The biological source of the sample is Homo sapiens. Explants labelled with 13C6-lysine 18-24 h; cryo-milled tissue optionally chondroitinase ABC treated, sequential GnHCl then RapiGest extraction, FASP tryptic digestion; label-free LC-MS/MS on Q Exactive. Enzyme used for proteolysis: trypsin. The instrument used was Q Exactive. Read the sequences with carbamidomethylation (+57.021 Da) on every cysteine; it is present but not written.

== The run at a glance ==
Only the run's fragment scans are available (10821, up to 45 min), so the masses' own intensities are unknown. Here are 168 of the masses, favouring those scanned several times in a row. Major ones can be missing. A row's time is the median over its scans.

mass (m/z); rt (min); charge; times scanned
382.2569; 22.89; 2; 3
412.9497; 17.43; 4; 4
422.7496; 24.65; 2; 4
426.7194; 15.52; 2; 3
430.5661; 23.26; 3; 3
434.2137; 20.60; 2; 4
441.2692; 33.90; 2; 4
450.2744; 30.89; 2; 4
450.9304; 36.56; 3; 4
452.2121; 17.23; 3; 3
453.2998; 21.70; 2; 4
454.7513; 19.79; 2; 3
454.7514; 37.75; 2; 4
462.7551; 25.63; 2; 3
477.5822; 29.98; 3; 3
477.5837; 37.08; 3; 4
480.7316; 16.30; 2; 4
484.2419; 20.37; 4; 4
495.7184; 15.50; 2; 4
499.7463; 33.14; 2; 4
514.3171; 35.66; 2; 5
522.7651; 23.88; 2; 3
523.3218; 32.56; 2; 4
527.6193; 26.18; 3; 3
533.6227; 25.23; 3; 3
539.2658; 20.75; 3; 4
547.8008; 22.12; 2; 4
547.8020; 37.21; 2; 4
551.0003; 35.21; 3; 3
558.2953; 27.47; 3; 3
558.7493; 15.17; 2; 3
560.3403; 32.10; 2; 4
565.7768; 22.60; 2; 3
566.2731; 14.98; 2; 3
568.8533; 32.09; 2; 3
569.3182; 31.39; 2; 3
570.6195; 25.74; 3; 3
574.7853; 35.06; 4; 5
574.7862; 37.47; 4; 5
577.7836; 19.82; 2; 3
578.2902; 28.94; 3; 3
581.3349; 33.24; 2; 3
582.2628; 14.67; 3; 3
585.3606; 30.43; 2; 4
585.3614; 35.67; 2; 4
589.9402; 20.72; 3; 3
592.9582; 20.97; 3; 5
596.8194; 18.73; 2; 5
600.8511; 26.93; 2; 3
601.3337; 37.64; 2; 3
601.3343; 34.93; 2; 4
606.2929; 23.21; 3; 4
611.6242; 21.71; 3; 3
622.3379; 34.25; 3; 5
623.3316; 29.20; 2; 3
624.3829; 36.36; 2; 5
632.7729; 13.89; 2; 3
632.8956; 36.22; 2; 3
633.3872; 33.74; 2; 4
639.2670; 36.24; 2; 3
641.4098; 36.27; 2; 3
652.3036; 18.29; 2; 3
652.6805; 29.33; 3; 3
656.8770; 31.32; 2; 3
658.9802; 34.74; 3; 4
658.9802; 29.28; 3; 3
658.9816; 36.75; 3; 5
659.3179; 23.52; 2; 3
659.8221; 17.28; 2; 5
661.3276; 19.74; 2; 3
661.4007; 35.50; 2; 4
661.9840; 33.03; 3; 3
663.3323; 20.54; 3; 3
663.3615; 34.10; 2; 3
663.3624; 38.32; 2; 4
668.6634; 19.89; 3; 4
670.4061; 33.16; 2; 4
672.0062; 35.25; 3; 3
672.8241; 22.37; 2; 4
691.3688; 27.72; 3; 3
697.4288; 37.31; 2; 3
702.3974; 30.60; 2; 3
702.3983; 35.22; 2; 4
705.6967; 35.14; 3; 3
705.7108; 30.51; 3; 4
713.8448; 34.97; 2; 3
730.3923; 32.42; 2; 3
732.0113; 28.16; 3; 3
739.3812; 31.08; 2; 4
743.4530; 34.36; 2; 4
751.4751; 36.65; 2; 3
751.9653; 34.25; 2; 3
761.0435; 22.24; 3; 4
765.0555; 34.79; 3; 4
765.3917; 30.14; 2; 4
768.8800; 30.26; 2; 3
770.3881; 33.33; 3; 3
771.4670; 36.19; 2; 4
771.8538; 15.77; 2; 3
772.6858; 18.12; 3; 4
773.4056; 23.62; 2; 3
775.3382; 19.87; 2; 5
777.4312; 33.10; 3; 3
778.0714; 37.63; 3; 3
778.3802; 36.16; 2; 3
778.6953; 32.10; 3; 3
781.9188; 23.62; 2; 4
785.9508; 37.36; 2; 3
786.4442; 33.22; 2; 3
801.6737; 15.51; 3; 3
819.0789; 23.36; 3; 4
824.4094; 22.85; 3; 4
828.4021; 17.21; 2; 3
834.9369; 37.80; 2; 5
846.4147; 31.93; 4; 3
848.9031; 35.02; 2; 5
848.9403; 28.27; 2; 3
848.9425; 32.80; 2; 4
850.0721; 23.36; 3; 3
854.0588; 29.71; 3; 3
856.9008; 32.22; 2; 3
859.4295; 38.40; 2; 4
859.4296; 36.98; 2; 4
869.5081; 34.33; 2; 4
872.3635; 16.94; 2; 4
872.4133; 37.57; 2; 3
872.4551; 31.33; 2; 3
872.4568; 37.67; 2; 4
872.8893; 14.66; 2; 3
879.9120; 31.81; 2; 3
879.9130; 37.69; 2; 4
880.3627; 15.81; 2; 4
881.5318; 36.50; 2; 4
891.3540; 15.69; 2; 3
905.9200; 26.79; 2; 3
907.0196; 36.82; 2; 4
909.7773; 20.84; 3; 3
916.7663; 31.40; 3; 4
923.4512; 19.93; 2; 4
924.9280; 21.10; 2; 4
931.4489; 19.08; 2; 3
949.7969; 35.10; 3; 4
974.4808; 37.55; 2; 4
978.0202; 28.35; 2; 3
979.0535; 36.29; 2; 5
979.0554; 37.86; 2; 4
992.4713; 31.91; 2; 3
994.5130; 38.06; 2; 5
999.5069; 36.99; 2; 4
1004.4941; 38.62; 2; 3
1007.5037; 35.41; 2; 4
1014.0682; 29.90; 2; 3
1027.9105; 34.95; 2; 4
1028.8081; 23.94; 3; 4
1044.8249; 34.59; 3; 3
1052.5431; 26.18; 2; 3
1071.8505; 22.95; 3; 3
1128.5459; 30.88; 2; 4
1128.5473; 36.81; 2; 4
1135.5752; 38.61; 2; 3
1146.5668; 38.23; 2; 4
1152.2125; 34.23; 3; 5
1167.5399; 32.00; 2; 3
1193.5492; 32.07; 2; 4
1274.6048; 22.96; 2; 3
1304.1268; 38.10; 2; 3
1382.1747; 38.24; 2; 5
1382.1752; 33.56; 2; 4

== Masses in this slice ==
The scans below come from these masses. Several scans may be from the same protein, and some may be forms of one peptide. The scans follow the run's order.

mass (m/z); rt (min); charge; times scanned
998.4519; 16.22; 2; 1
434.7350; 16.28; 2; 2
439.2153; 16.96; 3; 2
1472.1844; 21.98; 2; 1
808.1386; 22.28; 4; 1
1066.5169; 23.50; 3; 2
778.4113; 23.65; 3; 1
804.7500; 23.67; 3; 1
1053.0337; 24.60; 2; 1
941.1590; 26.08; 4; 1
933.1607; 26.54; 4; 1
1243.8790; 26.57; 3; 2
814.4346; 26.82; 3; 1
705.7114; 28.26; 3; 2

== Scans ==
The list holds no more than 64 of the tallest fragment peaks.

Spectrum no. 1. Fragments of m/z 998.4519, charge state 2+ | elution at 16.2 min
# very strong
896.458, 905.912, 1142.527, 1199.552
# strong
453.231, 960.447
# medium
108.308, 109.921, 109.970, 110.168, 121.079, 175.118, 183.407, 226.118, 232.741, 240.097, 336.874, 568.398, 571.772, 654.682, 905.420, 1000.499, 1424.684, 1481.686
Call: GEP(+15.99)GSAGPQGPP(+15.99)GP(+15.99)SGEEGKR
Confidence: very weak
Close rivals: GEP(+15.99)GSAGPQGP(+15.99)P(+15.99)GPSGEEGKR [very weak]
These differ only in where the modification sits.
Identified fragments (top candidate): y11 at 1142.527; y12 at 1199.552; y19++ at 905.420; y11++ at 571.772; int. AGP at 226.118; y1 at 175.118; y15 at 1481.686; y14 at 1424.684

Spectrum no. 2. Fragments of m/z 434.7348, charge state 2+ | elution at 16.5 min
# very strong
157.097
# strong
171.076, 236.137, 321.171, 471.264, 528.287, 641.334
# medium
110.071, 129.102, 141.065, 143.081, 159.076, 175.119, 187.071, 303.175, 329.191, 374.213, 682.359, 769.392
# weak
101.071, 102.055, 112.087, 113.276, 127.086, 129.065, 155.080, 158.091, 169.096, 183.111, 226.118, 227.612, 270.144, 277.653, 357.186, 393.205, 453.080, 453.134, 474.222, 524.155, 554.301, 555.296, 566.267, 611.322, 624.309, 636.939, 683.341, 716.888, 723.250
Call: VGAP(+15.99)GPAGAR
Confidence: strong
Close rivals: nothing close
Identified fragments: b2 at 157.097; y7 at 641.334; y7++ at 321.171; y6 at 528.287; y5++ at 236.137; y5 at 471.264; int. P(+15.99)G at 171.076; y1 at 175.119; int. P(+15.99)G-CO at 143.081; y9 at 769.392; y4 at 374.213; a2 at 129.102; y3 at 303.175; int. GP-CO at 127.086; int. GP at 155.080; int. GA-CO at 101.071; int. GPA at 226.118; y1-NH3 at 158.091; immonium R-NH3 at 112.087; y4-NH3 at 357.186; y7-NH3 at 624.309; int. PA at 169.096; int. GA at 129.065

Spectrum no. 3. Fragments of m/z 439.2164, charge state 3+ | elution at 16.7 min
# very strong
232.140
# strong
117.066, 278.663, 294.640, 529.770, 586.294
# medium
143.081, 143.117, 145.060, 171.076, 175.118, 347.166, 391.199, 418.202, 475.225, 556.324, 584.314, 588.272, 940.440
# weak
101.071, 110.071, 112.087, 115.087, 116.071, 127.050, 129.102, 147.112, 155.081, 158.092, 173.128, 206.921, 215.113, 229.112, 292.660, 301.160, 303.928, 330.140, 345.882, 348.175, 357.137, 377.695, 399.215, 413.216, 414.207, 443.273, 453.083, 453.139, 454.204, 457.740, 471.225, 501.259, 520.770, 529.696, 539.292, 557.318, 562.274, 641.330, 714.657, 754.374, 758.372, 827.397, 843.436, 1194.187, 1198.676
Call: GSP(+15.99)GSRGLP(+15.99)GADGR
Confidence: moderate
Close rivals: nothing close
Identified fragments: y2 at 232.140; y12++ at 586.294; y6++ at 294.640; y11++ at 529.770; a2 at 117.066; y5 at 475.225; y6 at 588.272; y3 at 347.166; int. P(+15.99)GSRGL at 584.314; b2 at 145.060; y1 at 175.118; y12+++ at 391.199; int. P(+15.99)G at 171.076; int. P(+15.99)G-CO at 143.081; y4 at 418.202; y1-NH3 at 158.092; immonium R-NH3 at 112.087; y10++ at 501.259; y2-NH3 at 215.113; int. GSR at 301.160; int. P(+15.99)GSR at 414.207; int. P(+15.99)GAD at 357.137; y3-NH3 at 330.140; y8 at 758.372; b2-H2O at 127.050; y9++ at 457.740; y5-H2O++ at 229.112

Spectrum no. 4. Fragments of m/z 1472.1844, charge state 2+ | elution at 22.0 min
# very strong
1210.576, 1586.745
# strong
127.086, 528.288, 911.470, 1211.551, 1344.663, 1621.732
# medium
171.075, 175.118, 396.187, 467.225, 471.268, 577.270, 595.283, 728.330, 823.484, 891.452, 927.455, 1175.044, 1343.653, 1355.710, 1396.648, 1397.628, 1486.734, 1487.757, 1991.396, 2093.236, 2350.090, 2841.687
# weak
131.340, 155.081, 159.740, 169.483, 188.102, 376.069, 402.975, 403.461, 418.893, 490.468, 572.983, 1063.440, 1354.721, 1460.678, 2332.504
Call: GPP(+15.99)GAAGAP(+15.99)GPQGFQGPAGEP(+15.99)GEPGQTGPAGAR
Confidence: very weak
Close rivals: nothing close
Identified fragments: b19-H2O at 1586.745; y13 at 1210.576; y10 at 911.470; a2 at 127.086; y6 at 528.288; b8 at 595.283; b5 at 396.187; y25++ at 1175.044; y1 at 175.118; y15 at 1396.648; int. P(+15.99)G at 171.075; b8-H2O at 577.270; b6 at 467.225; y5 at 471.268; b2 at 155.081

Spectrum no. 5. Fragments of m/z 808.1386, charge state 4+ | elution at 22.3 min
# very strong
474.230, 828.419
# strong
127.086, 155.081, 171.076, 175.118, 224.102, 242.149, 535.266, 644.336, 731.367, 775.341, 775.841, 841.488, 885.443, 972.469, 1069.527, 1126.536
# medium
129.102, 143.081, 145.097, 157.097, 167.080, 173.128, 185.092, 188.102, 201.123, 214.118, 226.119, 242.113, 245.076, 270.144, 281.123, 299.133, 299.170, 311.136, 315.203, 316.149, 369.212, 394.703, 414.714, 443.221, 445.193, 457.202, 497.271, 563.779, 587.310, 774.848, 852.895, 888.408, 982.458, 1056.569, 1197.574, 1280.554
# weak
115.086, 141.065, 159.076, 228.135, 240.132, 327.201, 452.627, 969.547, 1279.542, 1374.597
Call: GPSGP(+15.99)P(+15.99)GPDGNKGEP(+15.99)GVVGAVGTAGPSGPSGLP(+15.99)GER
Confidence: very weak
Close rivals: GPSGPP(+15.99)GP(+15.99)DGNKGEP(+15.99)GVVGAVGTAGPSGPSGLP(+15.99)GER [very weak]
These differ only in where the modification sits.
Identified fragments (top candidate): y8 at 828.419; y4 at 474.230; a2 at 127.086; y1 at 175.118; b2 at 155.081; b3-H2O at 224.102; int. GP(+15.99) at 171.076; y11 at 1069.527; y9 at 885.443; y10 at 972.469; y6 at 644.336; y12 at 1126.536; y11++ at 535.266; y7 at 731.367; b3 at 242.113; y8++ at 414.714; int. P(+15.99)GV at 270.144; y4-NH3 at 457.202; int. GV at 157.097; b17++ at 774.848; int. PS at 185.092; b20++ at 888.408; int. PS-H2O at 167.080; b4 at 299.133; int. P(+15.99)GVV at 369.212; int. GV-CO at 129.102; int. P(+15.99)GVVGA at 497.271; y5 at 587.310; b4-H2O at 281.123; int. GP(+15.99)-CO at 143.081; y12++ at 563.779; y13 at 1197.574; y9++ at 443.221; a3 at 214.118; int. AGP at 226.119; b19++ at 852.895; int. VGA at 228.135; b14 at 1279.542; int. VVGA at 327.201; b15-H2O at 1374.597; int. GT-H2O at 141.065; int. GT at 159.076

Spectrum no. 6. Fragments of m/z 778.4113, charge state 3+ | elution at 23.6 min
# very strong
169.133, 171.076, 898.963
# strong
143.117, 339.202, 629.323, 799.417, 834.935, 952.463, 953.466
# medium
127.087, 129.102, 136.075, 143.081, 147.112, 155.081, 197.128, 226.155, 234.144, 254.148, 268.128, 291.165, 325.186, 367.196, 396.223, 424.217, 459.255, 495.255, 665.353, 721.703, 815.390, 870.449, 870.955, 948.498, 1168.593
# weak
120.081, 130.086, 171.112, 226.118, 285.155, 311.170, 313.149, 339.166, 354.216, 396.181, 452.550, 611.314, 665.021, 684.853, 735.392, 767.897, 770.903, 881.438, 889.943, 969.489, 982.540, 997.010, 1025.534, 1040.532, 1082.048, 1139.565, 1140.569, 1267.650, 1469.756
Call: GIP(+15.99)GPVGAAGATGARGLVGEP(+15.99)GPAGSK
Confidence: moderate
Close rivals: nothing close
Identified fragments: y21++ at 898.963; int. PV-CO at 169.133; int. P(+15.99)G at 171.076; y7 at 629.323; a2 at 143.117; y19++ at 834.935; y18++ at 799.417; int. GP at 155.081; int. P(+15.99)GP at 268.128; int. PV at 197.128; int. AA at 143.081; int. GP-CO at 127.087; y1-H2O at 129.102; y22++ at 948.498; int. P(+15.99)GPV at 367.196; y3 at 291.165; y20++ isotope at 870.955; y25+++ at 721.703; y5 at 459.255; int. P(+15.99)GPVG at 424.217; y20++ at 870.449; b8 at 665.353; int. GPV at 254.148; y1 at 147.112; y2 at 234.144; int. P(+15.99)GPVGA at 495.255; int. PVGAA at 396.223; y9 at 815.390; int. PVGA at 325.186; y25++ at 1082.048; int. GPA at 226.118; int. P(+15.99)GPA at 339.166; y7-H2O at 611.314; y24++ at 1025.534; b2 at 171.112; int. GPVG at 311.170; int. PAGS at 313.149; y16++ at 735.392; y15++ at 684.853; y23++ at 997.010; y17++ at 770.903; y1-NH3 at 130.086; y16 at 1469.756

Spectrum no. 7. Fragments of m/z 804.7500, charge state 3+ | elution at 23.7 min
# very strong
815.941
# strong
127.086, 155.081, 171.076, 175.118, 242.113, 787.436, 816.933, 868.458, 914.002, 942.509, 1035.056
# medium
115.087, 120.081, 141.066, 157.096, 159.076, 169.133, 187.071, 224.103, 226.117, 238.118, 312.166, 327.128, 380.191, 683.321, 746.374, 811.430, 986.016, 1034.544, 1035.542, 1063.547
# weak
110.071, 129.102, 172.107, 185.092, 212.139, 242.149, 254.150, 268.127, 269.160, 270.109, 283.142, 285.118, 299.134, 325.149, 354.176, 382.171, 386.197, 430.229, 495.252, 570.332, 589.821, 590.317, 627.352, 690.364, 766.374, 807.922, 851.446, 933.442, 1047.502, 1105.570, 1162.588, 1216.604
Call: GETGPSGPVGPAGAVGPRGPSGPQGIR
Confidence: very strong
Close rivals: nothing close
Identified fragments: y18++ at 815.941; int. GP at 155.081; y20++ at 914.002; y9 at 868.458; y1 at 175.118; y21++ at 942.509; y17++ at 787.436; int. GP-CO at 127.086; int. GPS at 242.113; b2 at 187.071; y22++ at 986.016; a2 at 159.076; y23++ at 1034.544; y8 at 811.430; int. PQ at 226.117; int. GPS-H2O at 224.103; b4-H2O at 327.128; int. VG at 157.096; b3-H2O at 270.109; int. PS at 185.092; int. GPV at 254.150; y12++ at 589.821; int. GPSG at 299.134; y5 at 570.332; y6 at 627.352; int. VG-CO at 129.102; int. PSGPVG at 495.252; b15-H2O at 1216.604; y9-NH3 at 851.446

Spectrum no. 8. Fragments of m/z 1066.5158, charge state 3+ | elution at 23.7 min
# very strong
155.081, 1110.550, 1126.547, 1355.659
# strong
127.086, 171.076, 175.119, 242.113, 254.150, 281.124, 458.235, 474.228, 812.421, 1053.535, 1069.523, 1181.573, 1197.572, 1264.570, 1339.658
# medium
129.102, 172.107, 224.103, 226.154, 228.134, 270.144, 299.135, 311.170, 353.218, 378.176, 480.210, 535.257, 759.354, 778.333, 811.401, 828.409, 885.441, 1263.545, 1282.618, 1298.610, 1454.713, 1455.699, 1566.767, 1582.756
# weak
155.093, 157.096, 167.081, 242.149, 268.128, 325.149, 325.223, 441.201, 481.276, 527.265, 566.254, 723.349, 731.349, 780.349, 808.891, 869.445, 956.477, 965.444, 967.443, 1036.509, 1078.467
Call: GPSGPP(+15.99)GPDGNKGEP(+15.99)GVVGAVGTAGPSGPSGLPGER
Confidence: very weak
Close rivals: GPSGPP(+15.99)GPDGNKGEPGVVGAVGTAGP(+15.99)SGPSGLPGER [very weak]; GPSGPP(+15.99)GPDGNKGEPGVVGAVGTAGPSGPSGLP(+15.99)GER [very weak]
These differ only in where the modification sits.
Identified fragments (top candidate): y12 at 1110.550; b2 at 155.081; a2 at 127.086; y15 at 1339.658; y4 at 458.235; y11 at 1053.535; y1 at 175.119; b3 at 242.113; y8 at 812.421; int. P(+15.99)G at 171.076; b4-H2O at 281.124; y13 at 1181.573; b3-H2O at 224.103; int. VGA at 228.134; b14 at 1263.545; b9 at 778.333; int. P(+15.99)GV at 270.144; int. PP(+15.99)GPD at 480.210; y18 at 1566.767; b5-H2O at 378.176; int. GV-CO at 129.102; y14 at 1282.618; b4 at 299.135; b7 at 566.254; int. GPP(+15.99) at 268.128; int. GV at 157.096; int. GPP(+15.99)G at 325.149; y11++ at 527.265; y11-NH3 at 1036.509; y10 at 956.477; y9 at 869.445; y4-NH3 at 441.201

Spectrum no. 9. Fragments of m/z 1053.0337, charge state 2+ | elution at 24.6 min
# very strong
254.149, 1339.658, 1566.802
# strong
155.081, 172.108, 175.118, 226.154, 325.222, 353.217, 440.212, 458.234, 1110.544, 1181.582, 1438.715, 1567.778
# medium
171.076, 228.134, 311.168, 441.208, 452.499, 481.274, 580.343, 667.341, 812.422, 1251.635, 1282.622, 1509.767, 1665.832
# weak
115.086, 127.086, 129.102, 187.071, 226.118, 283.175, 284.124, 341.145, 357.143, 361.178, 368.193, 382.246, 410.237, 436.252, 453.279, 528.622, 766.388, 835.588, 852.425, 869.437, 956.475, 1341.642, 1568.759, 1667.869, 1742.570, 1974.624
Call: GEPGVVGAVGTAGPSGPSGLPGER
Confidence: very strong
Close rivals: nothing close
Identified fragments: y15 at 1339.658; int. PGV at 254.149; y18 at 1566.802; int. PG at 155.081; y4 at 458.234; y16 at 1438.715; int. PGVV at 353.217; y12 at 1110.544; y1 at 175.118; y13 at 1181.582; b5 at 440.212; int. PGVVGA at 481.274; y19 at 1665.832; y14 at 1282.622; b8 at 667.341; y4-NH3 at 441.208; int. VGA at 228.134; y8 at 812.422; y17 at 1509.767; int. PG-CO at 127.086; int. PGVVG at 410.237; y9-NH3 at 852.425; y9 at 869.437; y3 at 361.178; b2 at 187.071; b4 at 341.145; b3 at 284.124; y10 at 956.475; int. AGP at 226.118

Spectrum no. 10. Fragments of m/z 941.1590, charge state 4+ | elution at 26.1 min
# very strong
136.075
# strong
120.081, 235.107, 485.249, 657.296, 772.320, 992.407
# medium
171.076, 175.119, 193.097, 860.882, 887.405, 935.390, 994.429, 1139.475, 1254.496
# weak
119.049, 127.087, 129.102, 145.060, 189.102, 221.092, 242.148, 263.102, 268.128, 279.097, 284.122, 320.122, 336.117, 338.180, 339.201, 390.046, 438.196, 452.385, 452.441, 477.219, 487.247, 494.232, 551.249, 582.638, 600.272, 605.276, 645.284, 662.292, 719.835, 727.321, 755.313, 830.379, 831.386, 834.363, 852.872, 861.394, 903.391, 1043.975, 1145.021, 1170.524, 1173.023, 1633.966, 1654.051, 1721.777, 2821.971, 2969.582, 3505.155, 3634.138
Call: GPQGHQGPAGP(+15.99)P(+15.99)GP(+15.99)P(+15.99)GPP(+15.99)GP(+15.99)PGVSGGGYDFGYDGDFYR
Confidence: very weak
Close rivals: GPQGHQGPAGP(+15.99)P(+15.99)GP(+15.99)P(+15.99)GP(+15.99)PGPP(+15.99)GVSGGGYDFGYDGDFYR [very weak]
These differ only in where the modification sits.
Identified fragments (top candidate): immonium Y at 136.075; immonium F at 120.081; y5 at 657.296; y3 at 485.249; y8 at 992.407; y6 at 772.320; int. DF-CO at 235.107; int. GY-CO at 193.097; y1 at 175.119; y10 at 1254.496; b10 at 887.405; b19++ at 860.882; int. GP(+15.99) at 171.076; b22++ at 994.429; y9 at 1139.475; y7 at 935.390; y4 at 600.272; int. DF at 263.102; y2 at 338.180; b27++ at 1173.023; b23++ at 1043.975; b6 at 605.276; int. YD at 279.097; a2 at 127.087; int. P(+15.99)GP at 268.128; b7 at 662.292; b9 at 830.379; b16++ at 727.321; int. GY at 221.092; int. P(+15.99)GPP(+15.99)G at 438.196; b13 at 1170.524; int. DFG at 320.122; int. GYD at 336.117; int. SG at 145.060; b5 at 477.219; int. GP(+15.99)P(+15.99) at 284.122

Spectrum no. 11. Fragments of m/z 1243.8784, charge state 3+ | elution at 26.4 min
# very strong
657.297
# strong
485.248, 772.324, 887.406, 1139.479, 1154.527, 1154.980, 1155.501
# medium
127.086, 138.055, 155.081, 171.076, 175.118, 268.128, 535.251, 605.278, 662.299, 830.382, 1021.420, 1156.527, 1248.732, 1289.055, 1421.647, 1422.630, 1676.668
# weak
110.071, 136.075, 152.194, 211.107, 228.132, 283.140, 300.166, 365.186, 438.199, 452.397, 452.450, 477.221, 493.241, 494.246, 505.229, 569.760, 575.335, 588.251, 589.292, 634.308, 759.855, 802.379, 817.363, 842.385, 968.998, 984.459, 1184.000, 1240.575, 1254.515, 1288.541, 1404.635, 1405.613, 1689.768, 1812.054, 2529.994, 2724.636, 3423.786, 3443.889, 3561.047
Call: GPQGHQGPAGPP(+15.99)GP(+15.99)PGPP(+15.99)GPP(+15.99)GVSGGGYDFGYDGDFYR
Confidence: very weak
Close rivals: GPQGHQGPAGPP(+15.99)GPP(+15.99)GPP(+15.99)GP(+15.99)PGVSGGGYDFGYDGDFYR [very weak]
These differ only in where the modification sits.
Identified fragments (top candidate): y5 at 657.297; y3 at 485.248; y9 at 1139.479; b10 at 887.406; y6 at 772.324; y22++ at 1154.980; b13 at 1154.527; y19++ at 1021.420; y1 at 175.118; int. GPP(+15.99) at 268.128; a2 at 127.086; b2 at 155.081; b16 at 1421.647; int. PP(+15.99)GP(+15.99)PG at 535.251; b6 at 605.278; b9 at 830.382; b7 at 662.299; int. P(+15.99)G at 171.076; immonium H at 110.071; b11 at 984.459; y25++ at 1288.541; b5 at 477.221; y10 at 1254.515; b16-NH3 at 1404.635; b17++ at 759.855; int. P(+15.99)GP(+15.99)PG at 438.199; int. PP(+15.99) at 211.107; b6-NH3 at 588.251; int. PAGPP(+15.99)G at 493.241; immonium Y at 136.075; b3 at 283.140

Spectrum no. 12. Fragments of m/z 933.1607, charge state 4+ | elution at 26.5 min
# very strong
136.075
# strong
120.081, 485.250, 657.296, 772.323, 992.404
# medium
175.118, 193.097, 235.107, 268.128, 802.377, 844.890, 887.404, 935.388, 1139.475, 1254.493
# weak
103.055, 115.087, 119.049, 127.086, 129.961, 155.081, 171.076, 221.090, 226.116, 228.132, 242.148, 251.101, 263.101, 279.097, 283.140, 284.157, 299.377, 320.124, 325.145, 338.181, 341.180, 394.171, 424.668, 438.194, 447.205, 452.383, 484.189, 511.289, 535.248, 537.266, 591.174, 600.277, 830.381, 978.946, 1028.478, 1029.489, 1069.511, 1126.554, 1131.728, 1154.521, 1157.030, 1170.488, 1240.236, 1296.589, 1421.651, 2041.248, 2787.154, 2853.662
Call: GPQGHQGPAGPP(+15.99)GP(+15.99)PGP(+15.99)PGP(+15.99)PGVSGGGYDFGYDGDFYR
Confidence: very weak
Close rivals: GPQGHQGPAGP(+15.99)PGPP(+15.99)GP(+15.99)PGP(+15.99)PGVSGGGYDFGYDGDFYR [very weak]; GPQGHQGPAGP(+15.99)PGP(+15.99)PGPP(+15.99)GP(+15.99)PGVSGGGYDFGYDGDFYR [very weak]; GPQGHQGPAGP(+15.99)PGP(+15.99)PGP(+15.99)PGPP(+15.99)GVSGGGYDFGYDGDFYR [very weak]
These differ only in where the modification sits.
Identified fragments (top candidate): immonium Y at 136.075; immonium F at 120.081; y8 at 992.404; y5 at 657.296; y3 at 485.250; y6 at 772.323; int. DF-CO at 235.107; y1 at 175.118; int. GY-CO at 193.097; y9 at 1139.475; y7 at 935.388; y10 at 1254.493; b19++ at 844.890; b10 at 887.404; int. GPP(+15.99) at 268.128; int. PGVS at 341.180; int. P(+15.99)G at 171.076; b13 at 1154.521; y4 at 600.277; b27++ at 1157.030; b9 at 830.381; b2 at 155.081; int. PP(+15.99)GP(+15.99)PG at 535.248; b3 at 283.140; int. DF at 263.101; a2 at 127.086; int. YD at 279.097; int. GY at 221.090; b16 at 1421.651; int. PQ at 226.116; int. DFG at 320.124; y2 at 338.181; int. P(+15.99)GP(+15.99)PG at 438.194; int. YD-CO at 251.101

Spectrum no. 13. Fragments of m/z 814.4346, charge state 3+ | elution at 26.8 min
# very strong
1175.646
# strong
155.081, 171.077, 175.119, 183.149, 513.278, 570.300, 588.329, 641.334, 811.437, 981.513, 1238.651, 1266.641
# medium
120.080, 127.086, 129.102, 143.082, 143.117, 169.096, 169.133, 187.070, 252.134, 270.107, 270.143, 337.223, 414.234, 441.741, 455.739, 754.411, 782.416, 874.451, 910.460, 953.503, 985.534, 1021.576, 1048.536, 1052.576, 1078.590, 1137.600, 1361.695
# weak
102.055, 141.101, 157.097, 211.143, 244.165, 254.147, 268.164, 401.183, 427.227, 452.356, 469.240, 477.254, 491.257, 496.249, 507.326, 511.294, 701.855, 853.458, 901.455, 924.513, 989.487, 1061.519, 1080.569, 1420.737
Call: GERGLP(+15.99)GVAGAVGEPGPLGIAGPP(+15.99)GAR
Confidence: moderate
Close rivals: nothing close
Identified fragments: y13 at 1175.646; y7 at 641.334; y9 at 811.437; b14 at 1266.641; y6 at 570.300; int. PG at 155.081; b5 at 513.278; b11 at 981.513; y1 at 175.119; y13++ at 588.329; int. P(+15.99)G at 171.077; int. PL-CO at 183.149; a14 at 1238.651; int. PGP at 252.134; y15 at 1361.695; y8 at 754.411; b10++ at 455.739; int. GV-CO at 129.102; int. PG-CO at 127.086; a12 at 1052.576; y12 at 1078.590; b2 at 187.070; y11 at 1021.576; int. P(+15.99)GV at 270.143; b8 at 782.416; b10 at 910.460; b13 at 1137.600; int. P(+15.99)G-CO at 143.082; int. PL at 211.143; y11++ at 511.294; int. GPL at 268.164; b11++ at 491.257; b12 at 1080.569; b16-H2O++ at 701.855; int. P(+15.99)GVAGA at 469.240; int. GV at 157.097; b9 at 853.458; b5-NH3 at 496.249; b9++ at 427.227; b16 at 1420.737; y10 at 924.513; immonium E at 102.055

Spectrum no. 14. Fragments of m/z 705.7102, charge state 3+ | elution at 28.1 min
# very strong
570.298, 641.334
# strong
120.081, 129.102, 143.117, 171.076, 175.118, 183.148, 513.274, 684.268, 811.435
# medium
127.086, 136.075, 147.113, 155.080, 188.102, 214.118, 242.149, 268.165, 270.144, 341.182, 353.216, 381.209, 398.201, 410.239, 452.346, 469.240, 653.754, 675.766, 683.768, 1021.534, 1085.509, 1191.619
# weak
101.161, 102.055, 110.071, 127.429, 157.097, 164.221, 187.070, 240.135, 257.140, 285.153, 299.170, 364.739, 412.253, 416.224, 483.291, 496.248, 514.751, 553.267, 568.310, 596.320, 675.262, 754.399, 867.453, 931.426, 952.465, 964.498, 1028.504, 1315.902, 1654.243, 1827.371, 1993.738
Call: GLP(+15.99)GVAGAVGEP(+15.99)GPLGIAGPP(+15.99)GAR
Confidence: very weak
Close rivals: nothing close
Identified fragments: y6 at 570.298; y7 at 641.334; y9 at 811.435; y1 at 175.118; int. P(+15.99)G at 171.076; a2 at 143.117; y5 at 513.274; int. GV-CO at 129.102; int. GP-CO at 127.086; int. GP at 155.080; int. P(+15.99)GV at 270.144; int. P(+15.99)GVAGA at 469.240; int. GIA at 242.149; b4 at 341.182; int. P(+15.99)GPL at 381.209; int. P(+15.99)GVAG at 398.201; int. GPL at 268.165; y4 at 416.224; y5-NH3 at 496.248; int. GVAG at 285.153; int. GV at 157.097; y22-NH3++ at 964.498; b7 at 568.310; int. GE at 187.070; y6-NH3 at 553.267; y13++ at 596.320; y5++ at 257.140; immonium E at 102.055; int. VAGA at 299.170

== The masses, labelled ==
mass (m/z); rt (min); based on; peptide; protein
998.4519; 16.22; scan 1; GEP(+15.99)GSAGPQGPP(+15.99)GP(+15.99)SGEEGKR (only a guess); COL1A2, if the peptide is right
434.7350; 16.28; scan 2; VGAP(+15.99)GPAGAR; COL1A2
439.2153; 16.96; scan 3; GSP(+15.99)GSRGLP(+15.99)GADGR (uncertain); COL1A2, if the peptide is right
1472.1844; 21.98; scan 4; GPP(+15.99)GAAGAP(+15.99)GPQGFQGPAGEP(+15.99)GEPGQTGPAGAR (only a guess); COL1A2, if the peptide is right
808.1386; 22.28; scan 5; GPSGP(+15.99)P(+15.99)GPDGNKGEP(+15.99)GVVGAVGTAGPSGPSGLP(+15.99)GER (only a guess); COL1A2, if the peptide is right
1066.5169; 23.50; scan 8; GPSGPP(+15.99)GPDGNKGEP(+15.99)GVVGAVGTAGPSGPSGLPGER (only a guess); COL1A2, if the peptide is right
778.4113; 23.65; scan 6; GIP(+15.99)GPVGAAGATGARGLVGEP(+15.99)GPAGSK (uncertain); COL1A2, if the peptide is right
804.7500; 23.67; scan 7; GETGPSGPVGPAGAVGPRGPSGPQGIR; COL1A2
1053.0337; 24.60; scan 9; GEPGVVGAVGTAGPSGPSGLPGER; COL1A2
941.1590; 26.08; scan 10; GPQGHQGPAGP(+15.99)P(+15.99)GP(+15.99)P(+15.99)GPP(+15.99)GP(+15.99)PGVSGGGYDFGYDGDFYR (only a guess); COL1A2, if the peptide is right
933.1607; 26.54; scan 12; GPQGHQGPAGPP(+15.99)GP(+15.99)PGP(+15.99)PGP(+15.99)PGVSGGGYDFGYDGDFYR (only a guess); COL1A2, if the peptide is right
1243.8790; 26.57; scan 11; GPQGHQGPAGPP(+15.99)GP(+15.99)PGPP(+15.99)GPP(+15.99)GVSGGGYDFGYDGDFYR (only a guess); COL1A2, if the peptide is right
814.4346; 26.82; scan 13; GERGLP(+15.99)GVAGAVGEPGPLGIAGPP(+15.99)GAR (uncertain); COL1A2, if the peptide is right
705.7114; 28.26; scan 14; GLP(+15.99)GVAGAVGEP(+15.99)GPLGIAGPP(+15.99)GAR (only a guess); COL1A2, if the peptide is right

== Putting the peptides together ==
- Scans 2, 7 and 9: 3 peptides of Collagen alpha-2(I) chain (COL1A2, P08123). These scans cover residues 225-234, 622-645 and 979-1005 of its 1366 residues. Scans 1, 3, 4, 5, 6, 8, 10, 11, 12, 13 and 14 may belong here too.